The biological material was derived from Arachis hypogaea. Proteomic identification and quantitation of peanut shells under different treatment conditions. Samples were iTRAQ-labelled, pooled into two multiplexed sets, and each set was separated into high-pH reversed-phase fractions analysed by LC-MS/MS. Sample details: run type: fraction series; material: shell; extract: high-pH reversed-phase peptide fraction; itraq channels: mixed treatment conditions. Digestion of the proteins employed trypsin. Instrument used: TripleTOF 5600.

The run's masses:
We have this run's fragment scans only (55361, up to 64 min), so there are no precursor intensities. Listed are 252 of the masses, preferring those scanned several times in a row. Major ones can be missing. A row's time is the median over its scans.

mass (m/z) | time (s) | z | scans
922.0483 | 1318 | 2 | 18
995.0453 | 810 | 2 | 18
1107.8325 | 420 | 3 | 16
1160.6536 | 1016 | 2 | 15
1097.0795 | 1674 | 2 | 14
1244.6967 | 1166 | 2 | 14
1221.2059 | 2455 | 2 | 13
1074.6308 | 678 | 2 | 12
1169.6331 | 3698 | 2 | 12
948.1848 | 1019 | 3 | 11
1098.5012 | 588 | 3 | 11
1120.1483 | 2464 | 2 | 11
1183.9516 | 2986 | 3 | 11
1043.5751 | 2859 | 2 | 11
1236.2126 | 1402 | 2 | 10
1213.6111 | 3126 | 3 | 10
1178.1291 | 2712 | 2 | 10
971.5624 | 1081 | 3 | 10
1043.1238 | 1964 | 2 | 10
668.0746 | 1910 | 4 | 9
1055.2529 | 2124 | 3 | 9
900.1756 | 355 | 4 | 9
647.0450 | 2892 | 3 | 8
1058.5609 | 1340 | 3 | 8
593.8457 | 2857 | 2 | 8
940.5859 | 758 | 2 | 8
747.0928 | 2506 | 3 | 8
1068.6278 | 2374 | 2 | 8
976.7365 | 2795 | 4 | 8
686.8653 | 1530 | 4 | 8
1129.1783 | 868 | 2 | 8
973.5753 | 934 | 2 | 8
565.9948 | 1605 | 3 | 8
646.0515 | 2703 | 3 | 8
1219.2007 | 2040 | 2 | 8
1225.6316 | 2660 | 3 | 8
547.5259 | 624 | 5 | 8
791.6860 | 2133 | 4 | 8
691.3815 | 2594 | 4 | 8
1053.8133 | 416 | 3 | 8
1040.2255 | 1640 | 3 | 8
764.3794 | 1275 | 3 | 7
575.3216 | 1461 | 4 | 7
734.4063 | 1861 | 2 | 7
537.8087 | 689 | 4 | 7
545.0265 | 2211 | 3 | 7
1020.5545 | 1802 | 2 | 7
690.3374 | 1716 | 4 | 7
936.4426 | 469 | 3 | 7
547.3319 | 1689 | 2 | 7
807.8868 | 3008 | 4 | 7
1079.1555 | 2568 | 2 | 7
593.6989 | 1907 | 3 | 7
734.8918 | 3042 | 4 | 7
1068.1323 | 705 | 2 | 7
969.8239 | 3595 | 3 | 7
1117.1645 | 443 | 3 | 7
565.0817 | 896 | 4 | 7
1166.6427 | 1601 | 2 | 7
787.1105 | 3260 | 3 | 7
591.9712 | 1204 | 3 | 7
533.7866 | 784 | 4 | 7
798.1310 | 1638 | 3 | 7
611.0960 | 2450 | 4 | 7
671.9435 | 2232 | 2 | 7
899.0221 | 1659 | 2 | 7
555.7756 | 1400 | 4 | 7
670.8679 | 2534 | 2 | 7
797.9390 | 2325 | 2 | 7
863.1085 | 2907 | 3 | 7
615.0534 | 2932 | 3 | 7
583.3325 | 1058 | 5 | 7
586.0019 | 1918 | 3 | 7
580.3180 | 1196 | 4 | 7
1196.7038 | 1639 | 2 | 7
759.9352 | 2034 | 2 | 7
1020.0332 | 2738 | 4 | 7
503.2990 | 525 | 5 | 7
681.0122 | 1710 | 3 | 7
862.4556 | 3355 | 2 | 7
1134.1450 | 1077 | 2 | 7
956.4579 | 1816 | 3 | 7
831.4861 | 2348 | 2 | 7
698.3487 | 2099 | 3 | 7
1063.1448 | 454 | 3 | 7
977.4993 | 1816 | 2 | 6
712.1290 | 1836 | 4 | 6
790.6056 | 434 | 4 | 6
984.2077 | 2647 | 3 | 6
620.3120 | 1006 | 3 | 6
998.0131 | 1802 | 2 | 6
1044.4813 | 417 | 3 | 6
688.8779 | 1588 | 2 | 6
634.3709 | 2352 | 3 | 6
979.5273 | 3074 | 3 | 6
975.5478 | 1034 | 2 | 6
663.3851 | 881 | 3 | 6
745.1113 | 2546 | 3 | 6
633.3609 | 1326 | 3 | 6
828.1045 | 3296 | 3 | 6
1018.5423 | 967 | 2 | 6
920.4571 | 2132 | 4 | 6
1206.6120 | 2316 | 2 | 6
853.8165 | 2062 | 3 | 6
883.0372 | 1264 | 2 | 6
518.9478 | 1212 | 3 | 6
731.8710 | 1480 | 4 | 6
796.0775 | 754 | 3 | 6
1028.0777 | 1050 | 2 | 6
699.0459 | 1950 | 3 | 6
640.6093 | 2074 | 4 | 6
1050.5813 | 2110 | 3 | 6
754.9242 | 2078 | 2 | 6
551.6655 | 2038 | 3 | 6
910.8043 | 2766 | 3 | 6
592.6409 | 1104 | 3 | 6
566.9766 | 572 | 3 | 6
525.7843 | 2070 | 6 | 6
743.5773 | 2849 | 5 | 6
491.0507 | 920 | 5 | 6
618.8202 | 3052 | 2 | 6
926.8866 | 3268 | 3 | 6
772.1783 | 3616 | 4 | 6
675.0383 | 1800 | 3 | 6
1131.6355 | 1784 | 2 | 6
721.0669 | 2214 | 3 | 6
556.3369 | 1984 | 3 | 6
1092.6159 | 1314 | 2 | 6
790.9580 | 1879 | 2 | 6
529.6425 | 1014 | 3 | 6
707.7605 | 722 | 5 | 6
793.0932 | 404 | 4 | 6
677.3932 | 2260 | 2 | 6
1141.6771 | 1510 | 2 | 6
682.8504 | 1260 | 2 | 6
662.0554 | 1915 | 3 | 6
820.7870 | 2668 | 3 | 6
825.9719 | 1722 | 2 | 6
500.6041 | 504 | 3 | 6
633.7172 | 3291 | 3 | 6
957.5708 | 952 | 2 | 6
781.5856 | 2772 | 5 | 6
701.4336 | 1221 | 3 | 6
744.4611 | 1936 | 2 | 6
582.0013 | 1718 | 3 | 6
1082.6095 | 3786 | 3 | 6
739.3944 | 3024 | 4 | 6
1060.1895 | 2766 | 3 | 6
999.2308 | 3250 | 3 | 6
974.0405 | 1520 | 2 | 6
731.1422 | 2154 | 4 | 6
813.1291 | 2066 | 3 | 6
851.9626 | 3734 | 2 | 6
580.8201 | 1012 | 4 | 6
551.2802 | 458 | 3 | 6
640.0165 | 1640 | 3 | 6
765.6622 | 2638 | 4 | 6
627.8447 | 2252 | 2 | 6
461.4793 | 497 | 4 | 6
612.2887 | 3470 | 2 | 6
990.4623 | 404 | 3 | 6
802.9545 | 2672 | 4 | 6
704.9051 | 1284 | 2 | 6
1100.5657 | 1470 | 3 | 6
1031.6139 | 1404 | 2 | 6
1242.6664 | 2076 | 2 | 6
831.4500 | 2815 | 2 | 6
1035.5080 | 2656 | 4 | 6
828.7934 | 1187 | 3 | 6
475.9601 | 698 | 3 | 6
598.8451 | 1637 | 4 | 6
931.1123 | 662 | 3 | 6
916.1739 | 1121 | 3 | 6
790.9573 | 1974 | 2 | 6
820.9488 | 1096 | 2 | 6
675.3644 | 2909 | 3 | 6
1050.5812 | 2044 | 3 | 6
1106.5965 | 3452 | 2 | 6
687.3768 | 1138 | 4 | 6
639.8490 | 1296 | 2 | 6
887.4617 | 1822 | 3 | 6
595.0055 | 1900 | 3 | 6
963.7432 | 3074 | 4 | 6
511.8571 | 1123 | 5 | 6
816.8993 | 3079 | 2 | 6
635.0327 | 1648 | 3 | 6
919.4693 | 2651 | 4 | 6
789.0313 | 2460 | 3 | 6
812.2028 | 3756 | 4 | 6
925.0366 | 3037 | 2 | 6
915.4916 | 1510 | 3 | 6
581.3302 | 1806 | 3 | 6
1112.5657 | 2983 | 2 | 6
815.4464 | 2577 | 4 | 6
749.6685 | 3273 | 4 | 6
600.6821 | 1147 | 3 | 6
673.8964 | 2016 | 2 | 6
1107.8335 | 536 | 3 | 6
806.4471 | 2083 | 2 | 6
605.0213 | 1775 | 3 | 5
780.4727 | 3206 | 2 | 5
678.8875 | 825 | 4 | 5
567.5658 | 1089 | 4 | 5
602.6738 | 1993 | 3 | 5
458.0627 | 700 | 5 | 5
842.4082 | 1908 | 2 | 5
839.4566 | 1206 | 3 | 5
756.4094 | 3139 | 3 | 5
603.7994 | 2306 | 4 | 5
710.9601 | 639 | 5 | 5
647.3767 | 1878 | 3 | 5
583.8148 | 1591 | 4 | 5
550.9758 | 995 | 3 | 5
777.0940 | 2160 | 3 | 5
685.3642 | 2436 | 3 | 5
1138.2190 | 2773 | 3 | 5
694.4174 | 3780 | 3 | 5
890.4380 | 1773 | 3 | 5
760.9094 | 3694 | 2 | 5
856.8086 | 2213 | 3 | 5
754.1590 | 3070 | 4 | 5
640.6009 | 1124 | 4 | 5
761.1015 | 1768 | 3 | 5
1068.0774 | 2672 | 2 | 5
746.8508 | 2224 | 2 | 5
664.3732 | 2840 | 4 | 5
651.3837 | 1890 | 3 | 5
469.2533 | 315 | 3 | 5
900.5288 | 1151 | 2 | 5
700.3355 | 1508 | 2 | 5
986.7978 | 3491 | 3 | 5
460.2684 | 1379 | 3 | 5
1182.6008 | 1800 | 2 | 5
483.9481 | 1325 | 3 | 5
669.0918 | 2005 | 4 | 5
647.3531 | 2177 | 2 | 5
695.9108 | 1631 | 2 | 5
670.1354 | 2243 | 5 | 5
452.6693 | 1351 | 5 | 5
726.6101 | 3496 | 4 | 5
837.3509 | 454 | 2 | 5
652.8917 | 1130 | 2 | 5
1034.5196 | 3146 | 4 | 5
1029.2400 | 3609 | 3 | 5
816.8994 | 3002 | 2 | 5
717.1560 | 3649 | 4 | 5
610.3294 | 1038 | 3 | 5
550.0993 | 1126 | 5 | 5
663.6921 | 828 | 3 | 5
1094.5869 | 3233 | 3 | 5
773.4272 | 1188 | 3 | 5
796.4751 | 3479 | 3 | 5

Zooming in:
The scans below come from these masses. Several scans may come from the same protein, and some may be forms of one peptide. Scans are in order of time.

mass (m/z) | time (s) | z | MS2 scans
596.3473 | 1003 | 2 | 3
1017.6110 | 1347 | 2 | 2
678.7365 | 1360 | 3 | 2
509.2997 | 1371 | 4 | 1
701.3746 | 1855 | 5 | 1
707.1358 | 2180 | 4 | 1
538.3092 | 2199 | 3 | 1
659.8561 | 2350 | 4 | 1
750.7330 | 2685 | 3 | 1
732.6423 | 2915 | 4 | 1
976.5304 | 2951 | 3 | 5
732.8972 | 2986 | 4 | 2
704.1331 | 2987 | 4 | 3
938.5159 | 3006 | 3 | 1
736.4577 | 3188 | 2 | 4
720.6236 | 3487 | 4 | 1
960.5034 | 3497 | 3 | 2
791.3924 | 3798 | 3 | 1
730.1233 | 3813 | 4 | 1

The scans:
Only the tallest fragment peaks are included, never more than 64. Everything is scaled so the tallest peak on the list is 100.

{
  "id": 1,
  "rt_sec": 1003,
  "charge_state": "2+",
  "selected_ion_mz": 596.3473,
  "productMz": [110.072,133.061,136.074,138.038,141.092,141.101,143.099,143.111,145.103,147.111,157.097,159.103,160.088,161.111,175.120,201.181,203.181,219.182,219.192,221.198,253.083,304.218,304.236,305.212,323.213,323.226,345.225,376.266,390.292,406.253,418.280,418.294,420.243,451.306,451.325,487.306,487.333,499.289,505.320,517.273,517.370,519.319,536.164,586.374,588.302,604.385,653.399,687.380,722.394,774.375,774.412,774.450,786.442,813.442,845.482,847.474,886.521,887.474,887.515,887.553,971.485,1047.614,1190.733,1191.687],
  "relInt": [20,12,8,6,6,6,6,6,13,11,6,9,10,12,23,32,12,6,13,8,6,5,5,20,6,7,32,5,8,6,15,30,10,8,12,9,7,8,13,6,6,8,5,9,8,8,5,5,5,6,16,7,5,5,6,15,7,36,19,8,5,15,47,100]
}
Rank 1: (itraq8)-LSVAGDLGR
Match confidence: near certain
Source protein: phosphoenolpyruvate carboxylase (Ahy_A09g041379, A0A445BCL2)
Assignments:
| m/z | ion |
|---|---|
| 175.12 | y1 +R |
| 345.23 | y3 +LG |
| 517.27 | y5 +GD |
| 588.30 | y6 +A |
| 687.38 | y7 +V |
| 774.41 | y8 +S |
| 418.29 | b1 +(itraq8)-L |
| 505.32 | b2 +S |
| 604.39 | b3 +V |
| 847.47 | b6 +AGD |
| 305.21 | whole tag |

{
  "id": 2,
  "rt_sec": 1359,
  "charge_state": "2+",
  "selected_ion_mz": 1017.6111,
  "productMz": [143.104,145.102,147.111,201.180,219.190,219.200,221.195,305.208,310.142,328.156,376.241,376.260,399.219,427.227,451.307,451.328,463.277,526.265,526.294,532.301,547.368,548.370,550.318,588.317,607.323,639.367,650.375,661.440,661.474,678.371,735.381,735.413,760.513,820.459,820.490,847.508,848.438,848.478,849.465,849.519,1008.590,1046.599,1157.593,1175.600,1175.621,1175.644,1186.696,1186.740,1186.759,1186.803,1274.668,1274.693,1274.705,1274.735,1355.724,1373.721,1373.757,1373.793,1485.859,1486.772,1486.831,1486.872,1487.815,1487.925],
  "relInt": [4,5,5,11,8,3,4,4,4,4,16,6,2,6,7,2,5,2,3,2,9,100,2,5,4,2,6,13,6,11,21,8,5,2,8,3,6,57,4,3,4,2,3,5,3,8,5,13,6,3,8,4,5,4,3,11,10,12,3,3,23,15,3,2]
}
Rank 1: (itraq8)-ASSGAGLPTEVVIPK(itraq8)
Match confidence: near certain
Source protein: Dolichyl-diphosphooligosaccharide--protein glycosyltransferase subunit 1 (Ahy_A08g037775, A0A445BRS1)
Assignments:
| m/z | ion |
|---|---|
| 548.37 | y2 +PK(itraq8) |
| 760.51 | y4 +VI |
| 1186.74 | y8 |
| 463.28 | b2 +(itraq8)-AS |
| 550.32 | b3 +S |
| 607.32 | b4 +G |
| 678.37 | b5 +A |
| 735.38 | b6 +G |
| 848.48 | b7 +L |
| 1046.60 | b9 +PT |
| 1175.62 | b10 +E |
| 1274.69 | b11 +V |
| 1373.76 | b12 +V |
| 1486.83 | b13 +I |
| 532.30 | b3-H2O |
| 1157.59 | b10-H2O |
| 1355.72 | b12-H2O |
| 650.38 | a5 |
| 1008.59 | parent-H2O++ |
| 639.37 | int PTEVVI |

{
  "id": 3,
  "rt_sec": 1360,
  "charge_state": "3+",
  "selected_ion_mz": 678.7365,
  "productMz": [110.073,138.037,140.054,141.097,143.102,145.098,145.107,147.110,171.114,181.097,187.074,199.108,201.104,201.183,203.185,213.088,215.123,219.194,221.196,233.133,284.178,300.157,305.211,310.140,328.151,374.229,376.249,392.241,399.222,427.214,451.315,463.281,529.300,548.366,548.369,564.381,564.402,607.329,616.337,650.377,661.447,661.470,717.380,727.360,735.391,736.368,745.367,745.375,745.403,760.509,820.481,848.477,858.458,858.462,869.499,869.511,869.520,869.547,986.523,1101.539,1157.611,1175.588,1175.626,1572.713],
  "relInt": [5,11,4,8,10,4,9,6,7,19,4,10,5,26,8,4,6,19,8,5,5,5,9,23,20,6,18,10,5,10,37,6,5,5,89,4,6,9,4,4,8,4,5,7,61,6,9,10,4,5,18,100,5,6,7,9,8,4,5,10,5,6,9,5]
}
The same neutral mass as scan 2, in a different charge state and at about the same time. Recurring here: that scan's b2, b4, b6, b7, b10, y2 and y4.
Rank 1: (itraq8)-ASSGAGLPTEVVIPK(itraq8)
Match confidence: near certain
Source protein: Dolichyl-diphosphooligosaccharide--protein glycosyltransferase subunit 1 (Ahy_A08g037775, A0A445BRS1)
Assignments:
| m/z | ion |
|---|---|
| 451.32 | y1 +K(itraq8) |
| 548.37 | y2 +P |
| 661.45 | y3 +I |
| 760.51 | y4 +V |
| 376.25 | b1 +(itraq8)-A |
| 463.28 | b2 +S |
| 607.33 | b4 +SG |
| 735.39 | b6 +AG |
| 848.48 | b7 +L |
| 1175.63 | b10 +PTE |
| 717.38 | b6-H2O |
| 1157.61 | b10-H2O |
| 820.48 | a7 |
| 171.11 | int GL |
| 181.10 | int PT-H2O |
| 199.11 | int PT |
| 310.14 | int PTE-H2O |
| 328.15 | int PTE |
| 427.21 | int PTEV |
| 305.21 | whole tag |

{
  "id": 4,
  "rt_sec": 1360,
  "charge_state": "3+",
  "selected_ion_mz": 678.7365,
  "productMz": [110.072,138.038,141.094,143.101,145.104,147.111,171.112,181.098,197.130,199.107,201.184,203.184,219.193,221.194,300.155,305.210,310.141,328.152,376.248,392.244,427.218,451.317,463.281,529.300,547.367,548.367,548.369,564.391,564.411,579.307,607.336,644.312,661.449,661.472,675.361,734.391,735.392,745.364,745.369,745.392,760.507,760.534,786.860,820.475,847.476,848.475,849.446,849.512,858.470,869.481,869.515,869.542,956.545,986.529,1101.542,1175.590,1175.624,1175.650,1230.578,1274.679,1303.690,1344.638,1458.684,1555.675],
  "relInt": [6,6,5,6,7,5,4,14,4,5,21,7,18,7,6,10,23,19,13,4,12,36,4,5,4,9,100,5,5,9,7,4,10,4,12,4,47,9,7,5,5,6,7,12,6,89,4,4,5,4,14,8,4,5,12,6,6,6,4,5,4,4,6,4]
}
Same precursor as scan 3 and at about the same time. Recurring here: that scan's b2, b4, b6, b7, b10, y1, y2 and y3.
Rank 1: (itraq8)-ASSGAGLPTEVVIPK(itraq8)
Match confidence: near certain
Source protein: Dolichyl-diphosphooligosaccharide--protein glycosyltransferase subunit 1 (Ahy_A08g037775, A0A445BRS1)
Assignments:
| m/z | ion |
|---|---|
| 451.32 | y1 +K(itraq8) |
| 548.37 | y2 +P |
| 661.45 | y3 +I |
| 760.53 | y4 +V |
| 376.25 | b1 +(itraq8)-A |
| 463.28 | b2 +S |
| 607.34 | b4 +SG |
| 735.39 | b6 +AG |
| 848.48 | b7 +L |
| 1175.62 | b10 +PTE |
| 1274.68 | b11 +V |
| 171.11 | int GL |
| 181.10 | int PT-H2O |
| 199.11 | int PT |
| 310.14 | int PTE-H2O |
| 328.15 | int PTE |
| 427.22 | int PTEV |
| 305.21 | whole tag |

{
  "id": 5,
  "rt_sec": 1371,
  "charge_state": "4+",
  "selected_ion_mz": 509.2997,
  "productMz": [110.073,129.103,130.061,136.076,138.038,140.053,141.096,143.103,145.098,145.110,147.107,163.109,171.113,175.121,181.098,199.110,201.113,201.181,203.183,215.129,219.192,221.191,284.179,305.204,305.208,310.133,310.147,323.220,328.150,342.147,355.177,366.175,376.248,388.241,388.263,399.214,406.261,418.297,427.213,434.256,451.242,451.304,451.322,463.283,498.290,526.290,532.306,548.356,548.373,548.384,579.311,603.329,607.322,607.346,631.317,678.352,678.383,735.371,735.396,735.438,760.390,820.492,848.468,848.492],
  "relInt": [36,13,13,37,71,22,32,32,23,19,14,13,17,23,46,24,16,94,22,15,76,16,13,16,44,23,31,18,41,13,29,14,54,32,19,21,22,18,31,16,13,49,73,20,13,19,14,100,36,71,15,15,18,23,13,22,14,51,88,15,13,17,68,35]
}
Same neutral mass as scan 3, at another charge and at about the same time. The peaks in common include that scan's b1, b2, b6, b7, y1 and y2.
Rank 1: (itraq8)-ASSGAGLPTEVVIPK(itraq8)
Match confidence: near certain
Source protein: Dolichyl-diphosphooligosaccharide--protein glycosyltransferase subunit 1 (Ahy_A08g037775, A0A445BRS1)
Assignments:
| m/z | ion |
|---|---|
| 451.32 | y1 +K(itraq8) |
| 548.37 | y2 +P |
| 376.25 | b1 +(itraq8)-A |
| 463.28 | b2 +S |
| 607.35 | b4 +SG |
| 678.38 | b5 +A |
| 735.40 | b6 +G |
| 848.47 | b7 +L |
| 532.31 | b3-H2O |
| 820.49 | a7 |
| 328.15 | int PTE |
| 526.29 | int PTEVV |

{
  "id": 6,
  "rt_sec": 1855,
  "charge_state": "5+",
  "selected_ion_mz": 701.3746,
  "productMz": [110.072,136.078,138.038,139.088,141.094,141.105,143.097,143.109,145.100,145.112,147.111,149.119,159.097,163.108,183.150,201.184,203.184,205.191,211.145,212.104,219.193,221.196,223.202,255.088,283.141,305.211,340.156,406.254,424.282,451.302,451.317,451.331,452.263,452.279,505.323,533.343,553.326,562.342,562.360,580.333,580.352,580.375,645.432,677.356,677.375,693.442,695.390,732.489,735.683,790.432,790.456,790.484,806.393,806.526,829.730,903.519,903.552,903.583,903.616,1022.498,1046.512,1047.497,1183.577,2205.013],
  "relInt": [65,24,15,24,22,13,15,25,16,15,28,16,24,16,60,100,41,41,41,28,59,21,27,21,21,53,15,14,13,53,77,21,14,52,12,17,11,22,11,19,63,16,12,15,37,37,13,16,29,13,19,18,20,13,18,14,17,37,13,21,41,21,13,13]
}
Rank 1: (itraq8)-FTGTYGDHPDDK(itraq8)FDPNALPLIEK(itraq8)
Match confidence: near certain
Source protein: Pectate lyase superfamily protein domain-containing protein (Ahy_B06g080799, A0A444YJ72)
Assignments:
| m/z | ion |
|---|---|
| 451.32 | y1 +K(itraq8) |
| 580.35 | y2 +E |
| 693.44 | y3 +I |
| 806.53 | y4 +L |
| 903.58 | y5 +P |
| 452.28 | b1 +(itraq8)-F |
| 553.33 | b2 +T |
| 1046.51 | b7 |
| 1183.58 | b8 +H |
| 735.68 | b14+++ |
| 829.73 | b17+++ +PNA |
| 562.34 | y2-H2O |
| 424.28 | a1 |
| 283.14 | int PNA |
| 110.07 | imm(H) |
| 136.08 | imm(Y) |
| 305.21 | whole tag |

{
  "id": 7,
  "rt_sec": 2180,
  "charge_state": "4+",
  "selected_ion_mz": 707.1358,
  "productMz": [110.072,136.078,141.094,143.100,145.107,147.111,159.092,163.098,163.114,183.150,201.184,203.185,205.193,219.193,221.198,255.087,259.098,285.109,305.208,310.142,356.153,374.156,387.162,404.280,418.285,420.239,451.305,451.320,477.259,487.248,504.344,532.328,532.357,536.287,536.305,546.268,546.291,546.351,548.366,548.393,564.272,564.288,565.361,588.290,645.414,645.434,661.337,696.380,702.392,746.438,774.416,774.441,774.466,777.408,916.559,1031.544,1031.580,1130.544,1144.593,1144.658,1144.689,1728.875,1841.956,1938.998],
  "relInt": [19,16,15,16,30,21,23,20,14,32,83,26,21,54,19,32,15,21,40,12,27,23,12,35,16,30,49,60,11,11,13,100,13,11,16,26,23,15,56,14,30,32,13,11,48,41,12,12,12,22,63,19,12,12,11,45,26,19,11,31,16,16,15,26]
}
Rank 1: (itraq8)-DGSPLIPLTEFREQEIMNK(itraq8)
Match confidence: near certain
Source protein: UspA domain-containing protein (Ahy_A04g019444, A0A445DFY6)
Assignments:
| m/z | ion |
|---|---|
| 451.32 | y1 +K(itraq8) |
| 565.36 | y2 +N |
| 1728.88 | y11 |
| 1841.96 | y12 +L |
| 1939.00 | y13 +P |
| 420.24 | b1 +(itraq8)-D |
| 477.26 | b2 +G |
| 564.29 | b3 +S |
| 661.34 | b4 +P |
| 774.44 | b5 +L |
| 546.29 | b3-H2O |
| 536.31 | a3 |
| 305.21 | whole tag |

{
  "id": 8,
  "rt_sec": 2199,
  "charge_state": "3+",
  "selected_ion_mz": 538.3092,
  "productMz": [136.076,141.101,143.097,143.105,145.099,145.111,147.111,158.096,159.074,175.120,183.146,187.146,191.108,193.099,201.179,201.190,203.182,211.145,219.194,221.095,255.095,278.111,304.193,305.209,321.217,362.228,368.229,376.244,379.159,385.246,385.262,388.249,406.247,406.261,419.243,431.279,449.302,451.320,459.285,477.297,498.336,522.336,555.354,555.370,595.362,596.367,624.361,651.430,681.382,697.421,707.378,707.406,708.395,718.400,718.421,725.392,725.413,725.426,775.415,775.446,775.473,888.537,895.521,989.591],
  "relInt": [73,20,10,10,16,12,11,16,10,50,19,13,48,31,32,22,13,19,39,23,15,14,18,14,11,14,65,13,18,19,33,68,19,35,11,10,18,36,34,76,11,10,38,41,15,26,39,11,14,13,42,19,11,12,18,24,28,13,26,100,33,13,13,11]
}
Rank 1: (itraq8)-TAFTIGYGLPLR
Match confidence: near certain
Source protein: Dolichyl-diphosphooligosaccharide--protein glycosyltransferase subunit 1 (Ahy_A08g037775, A0A445BRS1)
Assignments:
| m/z | ion |
|---|---|
| 175.12 | y1 +R |
| 385.26 | y3 +PL |
| 498.34 | y4 +L |
| 555.35 | y5 +G |
| 718.42 | y6 +Y |
| 775.45 | y7 +G |
| 888.54 | y8 +I |
| 989.59 | y9 +T |
| 406.26 | b1 +(itraq8)-T |
| 477.30 | b2 +A |
| 624.36 | b3 +F |
| 725.41 | b4 +T |
| 895.52 | b6 +IG |
| 368.23 | y3-NH3 |
| 459.29 | b2-H2O |
| 707.41 | b4-H2O |
| 449.30 | a2 |
| 596.37 | a3 |
| 697.42 | a4 |
| 211.15 | int LP |
| 278.11 | int GYG |
| 136.08 | imm(Y) |

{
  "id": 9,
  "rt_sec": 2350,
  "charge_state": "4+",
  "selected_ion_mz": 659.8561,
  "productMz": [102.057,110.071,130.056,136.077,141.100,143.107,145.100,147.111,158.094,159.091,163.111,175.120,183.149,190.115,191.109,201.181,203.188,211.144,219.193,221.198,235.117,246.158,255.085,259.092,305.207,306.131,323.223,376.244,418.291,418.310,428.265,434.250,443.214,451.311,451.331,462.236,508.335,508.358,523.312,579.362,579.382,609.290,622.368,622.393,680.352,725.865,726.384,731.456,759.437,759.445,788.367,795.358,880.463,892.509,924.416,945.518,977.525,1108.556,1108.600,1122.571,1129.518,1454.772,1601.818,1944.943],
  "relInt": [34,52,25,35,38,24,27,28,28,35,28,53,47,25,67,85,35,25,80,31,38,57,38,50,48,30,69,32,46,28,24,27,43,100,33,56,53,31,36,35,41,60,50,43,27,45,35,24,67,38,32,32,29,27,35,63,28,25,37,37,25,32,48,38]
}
Rank 1: (itraq8)-EM(ox)VIVHPDVNFLDDIAGK(itraq8)
Match confidence: near certain
Source protein: isoleucine--tRNA ligase (Ahy_A05g024756, A0A445D7A9)
Assignments:
| m/z | ion |
|---|---|
| 451.31 | y1 +K(itraq8) |
| 508.34 | y2 +G |
| 579.38 | y3 +A |
| 434.25 | b1 +(itraq8)-E |
| 680.35 | b3 +M(ox)V |
| 892.51 | b5 +IV |
| 1454.77 | b10 |
| 1601.82 | b11 +F |
| 1944.94 | b14 +LDD |
| 246.16 | y2-NH3++ |
| 1108.60 | b7-H2O |
| 110.07 | imm(H) |
| 305.21 | whole tag |

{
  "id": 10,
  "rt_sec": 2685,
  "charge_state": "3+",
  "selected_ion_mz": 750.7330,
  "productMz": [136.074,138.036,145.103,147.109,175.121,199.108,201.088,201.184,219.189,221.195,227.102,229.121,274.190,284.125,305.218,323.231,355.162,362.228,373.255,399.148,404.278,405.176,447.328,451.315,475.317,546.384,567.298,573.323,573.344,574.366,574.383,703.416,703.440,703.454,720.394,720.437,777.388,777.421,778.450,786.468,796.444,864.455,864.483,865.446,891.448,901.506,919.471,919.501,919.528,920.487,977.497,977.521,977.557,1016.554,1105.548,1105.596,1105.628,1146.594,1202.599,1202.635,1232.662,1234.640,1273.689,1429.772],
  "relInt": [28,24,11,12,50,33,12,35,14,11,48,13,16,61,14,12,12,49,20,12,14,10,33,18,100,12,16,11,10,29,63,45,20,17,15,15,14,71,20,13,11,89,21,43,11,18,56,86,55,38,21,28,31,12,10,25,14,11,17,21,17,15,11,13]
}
Rank 1: (itraq8)-GLVETDPEGALSGFAEVVR
Match confidence: near certain
Source protein: COP9 signalosome complex subunit 2 (Ahy_B02g061086, A0A445AK79)
Assignments:
| m/z | ion |
|---|---|
| 175.12 | y1 +R |
| 274.19 | y2 +V |
| 373.26 | y3 +V |
| 573.34 | y5 +AE |
| 720.39 | y6 +F |
| 777.42 | y7 +G |
| 864.46 | y8 +S |
| 977.56 | y9 +L |
| 1105.60 | y11 +GA |
| 1234.64 | y12 +E |
| 362.23 | b1 +(itraq8)-G |
| 475.32 | b2 +L |
| 574.38 | b3 +V |
| 703.44 | b4 +E |
| 919.50 | b6 +TD |
| 1016.55 | b7 +P |
| 1202.64 | b9 +EG |
| 786.47 | b5-H2O |
| 901.51 | b6-H2O |
| 447.33 | a2 |
| 546.38 | a3 |
| 199.11 | int PE-CO |
| 201.09 | int AE |
| 227.10 | int PE |
| 284.13 | int PEG |
| 355.16 | int PEGA |
| 399.15 | int DPEG |
| 405.18 | int GFAE |

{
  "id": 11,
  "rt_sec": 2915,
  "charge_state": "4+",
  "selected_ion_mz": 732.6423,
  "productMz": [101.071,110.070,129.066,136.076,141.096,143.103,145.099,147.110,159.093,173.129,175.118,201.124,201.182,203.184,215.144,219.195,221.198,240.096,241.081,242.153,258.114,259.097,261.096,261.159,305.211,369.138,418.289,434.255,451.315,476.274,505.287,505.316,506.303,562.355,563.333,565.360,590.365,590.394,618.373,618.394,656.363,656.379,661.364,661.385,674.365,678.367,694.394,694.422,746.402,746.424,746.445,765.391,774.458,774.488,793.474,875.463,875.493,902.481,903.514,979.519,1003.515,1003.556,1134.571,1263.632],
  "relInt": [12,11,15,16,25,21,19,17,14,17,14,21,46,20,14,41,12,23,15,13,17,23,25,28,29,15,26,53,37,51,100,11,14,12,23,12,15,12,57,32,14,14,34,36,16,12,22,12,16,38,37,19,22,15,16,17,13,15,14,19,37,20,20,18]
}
Rank 1: (itraq8)-EAIQEQMEIFLLQEQVEK(itraq8)N
Match confidence: near certain
Source protein: ATP synthase subunit alpha, chloroplastic (atpA, A0A191UJ70)
Assignments:
| m/z | ion |
|---|---|
| 565.36 | y2 +K(itraq8)N |
| 694.39 | y3 +E |
| 793.47 | y4 +V |
| 434.26 | b1 +(itraq8)-E |
| 505.29 | b2 +A |
| 618.37 | b3 +I |
| 746.45 | b4 +Q |
| 875.46 | b5 +E |
| 1003.56 | b6 +Q |
| 1134.57 | b7 +M |
| 1263.63 | b8 +E |
| 903.51 | y5-H2O |
| 101.07 | imm(Q) |
| 305.21 | whole tag |

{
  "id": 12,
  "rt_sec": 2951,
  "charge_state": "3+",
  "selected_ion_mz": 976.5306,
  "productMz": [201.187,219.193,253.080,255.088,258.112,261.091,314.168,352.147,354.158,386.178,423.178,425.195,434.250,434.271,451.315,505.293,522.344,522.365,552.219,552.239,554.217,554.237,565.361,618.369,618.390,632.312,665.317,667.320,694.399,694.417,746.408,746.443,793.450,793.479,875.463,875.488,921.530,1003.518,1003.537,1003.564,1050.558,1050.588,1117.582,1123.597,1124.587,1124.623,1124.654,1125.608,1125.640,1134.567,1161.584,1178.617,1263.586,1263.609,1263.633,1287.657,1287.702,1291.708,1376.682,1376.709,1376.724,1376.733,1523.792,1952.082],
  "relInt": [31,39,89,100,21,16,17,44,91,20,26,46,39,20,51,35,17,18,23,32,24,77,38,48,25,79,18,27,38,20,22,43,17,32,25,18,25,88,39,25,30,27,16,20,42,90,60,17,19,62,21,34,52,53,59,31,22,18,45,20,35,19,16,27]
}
Same neutral mass as scan 11, at another charge. Recurring here: scan 11's b3, b4, b6, b7, b8, y2, y3 and y4.
Rank 1: (itraq8)-EAIQEQMEIFLLQEQVEK(itraq8)N
Match confidence: near certain
Source protein: ATP synthase subunit alpha, chloroplastic (atpA, A0A191UJ70)
Assignments:
| m/z | ion |
|---|---|
| 565.36 | y2 +K(itraq8)N |
| 694.40 | y3 +E |
| 793.48 | y4 +V |
| 921.53 | y5 +Q |
| 1050.59 | y6 +E |
| 1178.62 | y7 +Q |
| 1291.71 | y8 +L |
| 434.25 | b1 +(itraq8)-E |
| 505.29 | b2 +A |
| 618.37 | b3 +I |
| 746.44 | b4 +Q |
| 875.49 | b5 +E |
| 1003.54 | b6 +Q |
| 1134.57 | b7 +M |
| 1263.61 | b8 +E |
| 1376.71 | b9 +I |
| 1523.79 | b10 +F |
| 1161.58 | y7-NH3 |

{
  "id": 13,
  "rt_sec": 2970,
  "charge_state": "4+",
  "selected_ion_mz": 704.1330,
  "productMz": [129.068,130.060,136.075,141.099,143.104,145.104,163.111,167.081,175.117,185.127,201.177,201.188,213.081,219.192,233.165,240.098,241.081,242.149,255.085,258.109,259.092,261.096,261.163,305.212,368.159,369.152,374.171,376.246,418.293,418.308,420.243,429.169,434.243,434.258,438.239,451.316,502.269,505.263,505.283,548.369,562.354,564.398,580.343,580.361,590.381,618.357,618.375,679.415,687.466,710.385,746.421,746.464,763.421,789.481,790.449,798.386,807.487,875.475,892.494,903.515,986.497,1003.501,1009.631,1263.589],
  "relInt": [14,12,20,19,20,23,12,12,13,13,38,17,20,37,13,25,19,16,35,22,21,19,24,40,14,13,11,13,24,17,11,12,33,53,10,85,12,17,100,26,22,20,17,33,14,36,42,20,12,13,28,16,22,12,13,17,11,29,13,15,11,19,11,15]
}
Against scan 11, this peptide measures about 114.04 Da lighter. The peaks in common include scan 11's b1, b2, b3 and b5. Shifted by that mass: that scan's y2 to 451.32 (y1 here), y3 to 580.36 (y2 here).
Rank 1: (itraq8)-EAIQEQMEIFLLQEQVEK(itraq8)
Match confidence: very likely
Source protein: ATP synthase subunit alpha, chloroplastic (atpA, A0A191UJ70)
Assignments:
| m/z | ion |
|---|---|
| 451.32 | y1 +K(itraq8) |
| 580.36 | y2 +E |
| 807.49 | y4 +QV |
| 434.26 | b1 +(itraq8)-E |
| 505.28 | b2 +A |
| 618.38 | b3 +I |
| 746.42 | b4 +Q |
| 875.48 | b5 +E |
| 562.35 | y2-H2O |
| 789.48 | y4-H2O |
| 790.45 | y4-NH3 |
| 580.34 | y7-H2O++ |
| 986.50 | b6-NH3 |
| 590.38 | a3 |
| 374.17 | int MEI |
| 305.21 | whole tag |

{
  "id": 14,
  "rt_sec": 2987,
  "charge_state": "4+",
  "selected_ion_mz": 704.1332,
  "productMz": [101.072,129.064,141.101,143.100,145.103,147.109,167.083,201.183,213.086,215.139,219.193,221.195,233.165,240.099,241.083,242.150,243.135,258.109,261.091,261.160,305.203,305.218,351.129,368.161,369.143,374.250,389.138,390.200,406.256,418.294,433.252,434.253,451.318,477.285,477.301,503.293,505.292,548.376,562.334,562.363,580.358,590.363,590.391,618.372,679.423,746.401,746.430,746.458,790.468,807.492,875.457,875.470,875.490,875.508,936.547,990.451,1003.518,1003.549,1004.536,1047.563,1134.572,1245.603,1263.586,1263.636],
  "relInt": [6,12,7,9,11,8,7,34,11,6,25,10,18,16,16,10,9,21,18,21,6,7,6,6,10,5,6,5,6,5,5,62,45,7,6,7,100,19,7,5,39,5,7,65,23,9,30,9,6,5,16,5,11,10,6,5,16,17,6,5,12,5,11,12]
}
The same precursor as scan 13 and at about the same time. Recurring here: that scan's b1, b2, b3, b4, b5, y1, y2 and y4.
Rank 1: (itraq8)-EAIQEQMEIFLLQEQVEK(itraq8)
Match confidence: near certain
Source protein: ATP synthase subunit alpha, chloroplastic (atpA, A0A191UJ70)
Assignments:
| m/z | ion |
|---|---|
| 451.32 | y1 +K(itraq8) |
| 580.36 | y2 +E |
| 679.42 | y3 +V |
| 807.49 | y4 +Q |
| 936.55 | y5 +E |
| 434.25 | b1 +(itraq8)-E |
| 505.29 | b2 +A |
| 618.37 | b3 +I |
| 746.43 | b4 +Q |
| 875.47 | b5 +E |
| 1003.55 | b6 +Q |
| 1134.57 | b7 +M |
| 1263.64 | b8 +E |
| 790.47 | y4-NH3 |
| 1047.56 | y6-NH3 |
| 1245.60 | b8-H2O |
| 406.26 | a1 |
| 477.30 | a2 |
| 590.39 | a3 |
| 215.14 | int EI-CO |
| 233.17 | int IF-CO |
| 240.10 | int QE-H2O |
| 242.15 | int IQ |
| 243.14 | int EI |
| 258.11 | int QE |
| 261.09 | int ME |
| 261.16 | int IF |
| 390.20 | int EIF |

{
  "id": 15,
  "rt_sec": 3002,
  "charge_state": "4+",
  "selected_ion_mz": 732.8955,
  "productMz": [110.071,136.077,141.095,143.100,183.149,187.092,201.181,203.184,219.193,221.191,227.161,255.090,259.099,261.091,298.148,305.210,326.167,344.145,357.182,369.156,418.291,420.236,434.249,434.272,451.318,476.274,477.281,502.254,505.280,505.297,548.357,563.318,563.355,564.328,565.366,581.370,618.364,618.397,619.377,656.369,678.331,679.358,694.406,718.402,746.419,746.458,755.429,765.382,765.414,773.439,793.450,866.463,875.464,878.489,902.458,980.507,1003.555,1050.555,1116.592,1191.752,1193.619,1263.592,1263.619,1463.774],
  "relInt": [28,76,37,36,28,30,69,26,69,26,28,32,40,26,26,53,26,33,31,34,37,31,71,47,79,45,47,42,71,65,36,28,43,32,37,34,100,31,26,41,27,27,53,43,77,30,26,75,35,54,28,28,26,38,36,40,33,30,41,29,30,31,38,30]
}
Rank 1: (itraq8)-EAIQEQMEIFLLQEQVEK(itraq8)N as its M+1 isotope
Match confidence: very likely
Alternatives: (itraq8)-EAIQEQMEIFLLQ(deam)EQVEK(itraq8)N (long shot)
The 1 Da shift has two readings: isotope or deamidation.
Source protein: ATP synthase subunit alpha, chloroplastic (atpA, A0A191UJ70)
Assignments for the leading candidate:
| m/z | ion |
|---|---|
| 565.37 | y2 +K(itraq8)N |
| 694.41 | y3 +E |
| 1050.56 | y6 +EQV |
| 434.25 | b1 +(itraq8)-E |
| 505.30 | b2 +A |
| 618.36 | b3 +I |
| 875.46 | b5 +QE |
| 1003.56 | b6 +Q |
| 1263.62 | b8 +ME |

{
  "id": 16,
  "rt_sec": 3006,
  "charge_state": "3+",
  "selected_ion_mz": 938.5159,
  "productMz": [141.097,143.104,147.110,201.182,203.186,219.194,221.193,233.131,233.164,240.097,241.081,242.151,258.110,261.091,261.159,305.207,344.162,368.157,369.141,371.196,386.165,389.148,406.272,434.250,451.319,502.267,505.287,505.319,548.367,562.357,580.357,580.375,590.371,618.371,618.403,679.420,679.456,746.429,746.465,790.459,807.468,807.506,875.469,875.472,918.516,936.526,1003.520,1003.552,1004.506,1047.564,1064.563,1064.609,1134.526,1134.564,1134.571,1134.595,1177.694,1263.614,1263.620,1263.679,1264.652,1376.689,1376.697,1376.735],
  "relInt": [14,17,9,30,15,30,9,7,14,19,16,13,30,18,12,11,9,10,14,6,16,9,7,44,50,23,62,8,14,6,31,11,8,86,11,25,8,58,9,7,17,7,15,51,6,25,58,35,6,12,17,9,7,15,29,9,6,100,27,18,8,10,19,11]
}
Same neutral mass as scan 14, in a different charge state and at about the same time. Shared peaks include scan 14's b5, b6, b7, b8, y1, y2, y3 and y5.
Rank 1: (itraq8)-EAIQEQMEIFLLQEQVEK(itraq8)
Match confidence: near certain
Source protein: ATP synthase subunit alpha, chloroplastic (atpA, A0A191UJ70)
Assignments:
| m/z | ion |
|---|---|
| 451.32 | y1 +K(itraq8) |
| 580.36 | y2 +E |
| 679.42 | y3 +V |
| 807.47 | y4 +Q |
| 936.53 | y5 +E |
| 1064.61 | y6 +Q |
| 1177.69 | y7 +L |
| 434.25 | b1 +(itraq8)-E |
| 505.29 | b2 +A |
| 618.37 | b3 +I |
| 746.43 | b4 +Q |
| 875.47 | b5 +E |
| 1003.55 | b6 +Q |
| 1134.57 | b7 +M |
| 1263.62 | b8 +E |
| 1376.70 | b9 +I |
| 562.36 | y2-H2O |
| 790.46 | y4-NH3 |
| 918.52 | y5-H2O |
| 1047.56 | y6-NH3 |
| 590.37 | a3 |
| 233.16 | int IF-CO |
| 242.15 | int IQ |
| 261.09 | int ME |
| 261.16 | int IF |
| 368.16 | int QEQ-H2O |
| 386.17 | int QEQ |
| 389.15 | int EQM |

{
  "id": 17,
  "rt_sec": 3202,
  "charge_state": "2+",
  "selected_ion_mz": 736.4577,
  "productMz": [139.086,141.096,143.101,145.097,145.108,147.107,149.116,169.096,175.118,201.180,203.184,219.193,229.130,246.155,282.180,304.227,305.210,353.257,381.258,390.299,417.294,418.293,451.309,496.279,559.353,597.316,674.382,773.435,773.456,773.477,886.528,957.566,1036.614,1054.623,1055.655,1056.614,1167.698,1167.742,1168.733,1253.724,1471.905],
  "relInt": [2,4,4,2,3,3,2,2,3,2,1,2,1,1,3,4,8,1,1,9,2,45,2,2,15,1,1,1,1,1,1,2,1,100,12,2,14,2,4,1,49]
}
Rank 1: (itraq8)-IPALVDTLVAR
Match confidence: near certain
Source protein: 65-kDa microtubule-associated protein (Ahy_A01g004680, A0A445EWU8)
Assignments:
| m/z | ion |
|---|---|
| 175.12 | y1 +R |
| 246.16 | y2 +A |
| 559.35 | y5 +TLV |
| 674.38 | y6 +D |
| 773.46 | y7 +V |
| 886.53 | y8 +L |
| 957.57 | y9 +A |
| 1054.62 | y10 +P |
| 418.29 | b1 +(itraq8)-I |
| 229.13 | y2-NH3 |
| 1036.61 | y10-H2O |
| 390.30 | a1 |
| 1471.91 | parent |
| 169.10 | int PA |
| 282.18 | int PAL |
| 305.21 | whole tag |

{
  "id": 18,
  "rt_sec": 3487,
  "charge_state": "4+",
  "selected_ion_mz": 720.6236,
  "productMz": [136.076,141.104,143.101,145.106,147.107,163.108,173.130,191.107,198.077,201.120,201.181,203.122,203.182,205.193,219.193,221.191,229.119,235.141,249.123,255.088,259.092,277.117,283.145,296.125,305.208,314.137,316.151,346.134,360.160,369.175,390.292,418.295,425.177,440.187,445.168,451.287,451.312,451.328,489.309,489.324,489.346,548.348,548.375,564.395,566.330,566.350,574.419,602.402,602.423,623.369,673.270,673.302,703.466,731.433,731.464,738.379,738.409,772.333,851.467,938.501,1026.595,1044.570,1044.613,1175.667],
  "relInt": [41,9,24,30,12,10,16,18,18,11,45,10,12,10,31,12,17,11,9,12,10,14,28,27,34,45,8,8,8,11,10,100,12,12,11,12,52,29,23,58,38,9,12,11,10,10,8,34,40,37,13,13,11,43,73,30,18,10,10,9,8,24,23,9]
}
Rank 1: (itraq8)-IALEPTDMVEVYFESLDGDK(itraq8)
Match confidence: near certain
Source protein: isoleucine--tRNA ligase (Ahy_A05g024756, A0A445D7A9)
Assignments:
| m/z | ion |
|---|---|
| 451.31 | y1 +K(itraq8) |
| 566.35 | y2 +D |
| 623.37 | y3 +G |
| 738.38 | y4 +D |
| 851.47 | y5 +L |
| 938.50 | y6 +S |
| 418.30 | b1 +(itraq8)-I |
| 489.32 | b2 +A |
| 602.42 | b3 +L |
| 731.46 | b4 +E |
| 1044.57 | b7 +PTD |
| 1026.60 | b7-H2O |
| 390.29 | a1 |
| 574.42 | a3 |
| 316.15 | int SLD |
| 136.08 | imm(Y) |
| 305.21 | whole tag |

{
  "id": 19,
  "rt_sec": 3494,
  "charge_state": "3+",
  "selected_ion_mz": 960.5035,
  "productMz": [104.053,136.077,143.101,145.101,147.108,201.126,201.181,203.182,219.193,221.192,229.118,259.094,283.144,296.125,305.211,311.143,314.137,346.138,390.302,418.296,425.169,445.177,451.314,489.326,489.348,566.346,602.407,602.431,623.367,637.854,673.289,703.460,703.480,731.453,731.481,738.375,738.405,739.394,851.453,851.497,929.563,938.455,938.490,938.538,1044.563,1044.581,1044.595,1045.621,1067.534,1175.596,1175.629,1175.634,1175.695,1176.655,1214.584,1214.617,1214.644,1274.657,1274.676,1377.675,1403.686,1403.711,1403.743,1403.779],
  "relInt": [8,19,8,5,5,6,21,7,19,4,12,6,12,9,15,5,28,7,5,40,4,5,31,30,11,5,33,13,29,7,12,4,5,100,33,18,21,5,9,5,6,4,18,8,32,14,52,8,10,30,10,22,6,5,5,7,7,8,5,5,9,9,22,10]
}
The same neutral mass as scan 18, in a different charge state and at about the same time. The peaks in common include that scan's b1, b2, b4, y1, y2 and y3.
Rank 1: (itraq8)-IALEPTDMVEVYFESLDGDK(itraq8)
Match confidence: near certain
Source protein: isoleucine--tRNA ligase (Ahy_A05g024756, A0A445D7A9)
Assignments:
| m/z | ion |
|---|---|
| 451.31 | y1 +K(itraq8) |
| 566.35 | y2 +D |
| 623.37 | y3 +G |
| 738.41 | y4 +D |
| 1067.53 | y7 +ESL |
| 1214.62 | y8 +F |
| 1377.68 | y9 +Y |
| 418.30 | b1 +(itraq8)-I |
| 489.33 | b2 +A |
| 602.41 | b3 +L |
| 731.45 | b4 +E |
| 929.56 | b6 +PT |
| 1044.60 | b7 +D |
| 1175.63 | b8 +M |
| 1274.68 | b9 +V |
| 1403.74 | b10 +E |
| 390.30 | a1 |
| 703.46 | a4 |
| 229.12 | int VE |
| 296.13 | int PTD-H2O |
| 314.14 | int PTD |
| 445.18 | int PTDM |
| 673.29 | int PTDMVE |
| 104.05 | imm(M) |
| 136.08 | imm(Y) |
| 305.21 | whole tag |

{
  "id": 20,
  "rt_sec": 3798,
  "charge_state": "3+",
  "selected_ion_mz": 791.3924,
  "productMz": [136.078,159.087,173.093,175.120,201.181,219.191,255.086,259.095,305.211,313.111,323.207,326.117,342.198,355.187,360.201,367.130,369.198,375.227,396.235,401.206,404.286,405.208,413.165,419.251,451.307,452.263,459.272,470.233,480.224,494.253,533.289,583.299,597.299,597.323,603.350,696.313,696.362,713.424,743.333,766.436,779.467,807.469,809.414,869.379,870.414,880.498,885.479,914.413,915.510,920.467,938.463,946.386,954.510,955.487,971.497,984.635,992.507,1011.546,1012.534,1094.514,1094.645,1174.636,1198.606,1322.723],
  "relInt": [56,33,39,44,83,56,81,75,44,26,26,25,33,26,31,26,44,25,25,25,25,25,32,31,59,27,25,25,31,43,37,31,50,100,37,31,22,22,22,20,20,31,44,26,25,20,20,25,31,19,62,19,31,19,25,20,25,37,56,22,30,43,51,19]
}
Rank 1: (itraq8)-YEPLFGYFIELSDTAFR
Match confidence: near certain
Source protein: isoleucine--tRNA ligase (Ahy_A05g024756, A0A445D7A9)
Assignments:
| m/z | ion |
|---|---|
| 175.12 | y1 +R |
| 809.41 | y7 |
| 405.21 | y7++ |
| 938.46 | y8 +E |
| 1198.61 | y10 +FI |
| 597.32 | b2 +(itraq8)-YE |
| 807.47 | b4 +PL |
| 954.51 | b5 +F |
| 1011.55 | b6 +G |
| 136.08 | imm(Y) |
| 305.21 | whole tag |

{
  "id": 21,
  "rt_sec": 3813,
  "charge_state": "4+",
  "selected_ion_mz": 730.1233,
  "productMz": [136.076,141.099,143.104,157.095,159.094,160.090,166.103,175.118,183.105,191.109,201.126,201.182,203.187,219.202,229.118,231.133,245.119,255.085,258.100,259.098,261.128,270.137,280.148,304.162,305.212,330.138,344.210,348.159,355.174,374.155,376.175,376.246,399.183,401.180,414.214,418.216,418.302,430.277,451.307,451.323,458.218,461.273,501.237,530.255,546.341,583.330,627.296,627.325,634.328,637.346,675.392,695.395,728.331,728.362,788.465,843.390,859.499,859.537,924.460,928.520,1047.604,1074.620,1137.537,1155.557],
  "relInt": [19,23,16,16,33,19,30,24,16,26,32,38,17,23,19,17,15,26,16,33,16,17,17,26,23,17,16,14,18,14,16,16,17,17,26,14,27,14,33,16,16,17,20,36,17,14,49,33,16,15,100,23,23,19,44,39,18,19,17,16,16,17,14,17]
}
Rank 1: (itraq8)-LQELASQLVDLWNLM(ox)DTPPEER
Match confidence: very likely
Source protein: 65-kDa microtubule-associated protein (Ahy_A01g004680, A0A445EWU8)
Assignments:
| m/z | ion |
|---|---|
| 175.12 | y1 +R |
| 304.16 | y2 +E |
| 530.26 | y4 +PE |
| 728.36 | y6 +TP |
| 843.39 | y7 +D |
| 418.30 | b1 +(itraq8)-L |
| 675.39 | b3 +QE |
| 1074.62 | b7 |
| 414.21 | int LWN |
| 159.09 | imm(W) |
| 305.21 | whole tag |

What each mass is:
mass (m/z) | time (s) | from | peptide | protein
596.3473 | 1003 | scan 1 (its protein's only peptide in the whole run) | (itraq8)-LSVAGDLGR | phosphoenolpyruvate carboxylase (A0A445BCL2) (rests on one peptide)
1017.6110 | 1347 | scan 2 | (itraq8)-ASSGAGLPTEVVIPK(itraq8) | Dolichyl-diphosphooligosaccharide--protein glycosyltransferase subunit 1 (A0A445BRS1)
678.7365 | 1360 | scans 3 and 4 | (itraq8)-ASSGAGLPTEVVIPK(itraq8) | Dolichyl-diphosphooligosaccharide--protein glycosyltransferase subunit 1 (A0A445BRS1)
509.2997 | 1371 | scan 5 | (itraq8)-ASSGAGLPTEVVIPK(itraq8) | Dolichyl-diphosphooligosaccharide--protein glycosyltransferase subunit 1 (A0A445BRS1)
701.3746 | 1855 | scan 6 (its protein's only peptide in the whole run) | (itraq8)-FTGTYGDHPDDK(itraq8)FDPNALPLIEK(itraq8) | Pectate lyase superfamily protein domain-containing protein (A0A444YJ72) (rests on one peptide)
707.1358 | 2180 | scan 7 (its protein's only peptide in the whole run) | (itraq8)-DGSPLIPLTEFREQEIMNK(itraq8) | UspA domain-containing protein (A0A445DFY6) (rests on one peptide)
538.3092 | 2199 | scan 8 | (itraq8)-TAFTIGYGLPLR | Dolichyl-diphosphooligosaccharide--protein glycosyltransferase subunit 1 (A0A445BRS1)
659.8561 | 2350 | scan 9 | (itraq8)-EM(ox)VIVHPDVNFLDDIAGK(itraq8) | isoleucine--tRNA ligase (A0A445D7A9)
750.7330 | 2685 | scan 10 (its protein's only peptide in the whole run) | (itraq8)-GLVETDPEGALSGFAEVVR | COP9 signalosome complex subunit 2 (A0A445AK79) (rests on one peptide)
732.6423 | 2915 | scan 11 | (itraq8)-EAIQEQMEIFLLQEQVEK(itraq8)N | atpA
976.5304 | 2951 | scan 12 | (itraq8)-EAIQEQMEIFLLQEQVEK(itraq8)N | atpA
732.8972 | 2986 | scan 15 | (itraq8)-EAIQEQMEIFLLQEQVEK(itraq8)N as its M+1 isotope | atpA
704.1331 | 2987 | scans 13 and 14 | (itraq8)-EAIQEQMEIFLLQEQVEK(itraq8) | atpA
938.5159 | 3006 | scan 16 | (itraq8)-EAIQEQMEIFLLQEQVEK(itraq8) | atpA
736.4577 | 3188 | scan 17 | (itraq8)-IPALVDTLVAR | 65-kDa microtubule-associated protein (A0A445EWU8)
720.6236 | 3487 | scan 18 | (itraq8)-IALEPTDMVEVYFESLDGDK(itraq8) | isoleucine--tRNA ligase (A0A445D7A9)
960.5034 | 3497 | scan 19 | (itraq8)-IALEPTDMVEVYFESLDGDK(itraq8) | isoleucine--tRNA ligase (A0A445D7A9)
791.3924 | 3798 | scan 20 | (itraq8)-YEPLFGYFIELSDTAFR | isoleucine--tRNA ligase (A0A445D7A9)
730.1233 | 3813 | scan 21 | (itraq8)-LQELASQLVDLWNLM(ox)DTPPEER | 65-kDa microtubule-associated protein (A0A445EWU8)

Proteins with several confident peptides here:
- Scans 2, 3, 4, 5 and 8: 2 peptides of Dolichyl-diphosphooligosaccharide--protein glycosyltransferase subunit 1 (Ahy_A08g037775, A0A445BRS1). These scans cover residues 90-104 and 340-351 of its 626 residues.
- Scans 9, 18, 19 and 20: 3 peptides of isoleucine--tRNA ligase (Ahy_A05g024756, A0A445D7A9). These scans cover residues 323-339, 874-891 and 1027-1046 of its 1195 residues.
- Scans 11, 12, 13, 14, 15 and 16: 2 peptides of ATP synthase subunit alpha, chloroplastic (atpA, A0A191UJ70). These scans cover residues 492-510 of its 510 residues.
- Scans 17 and 21: 2 peptides of 65-kDa microtubule-associated protein (Ahy_A01g004680, A0A445EWU8). These scans cover residues 251-272 and 434-444 of its 583 residues.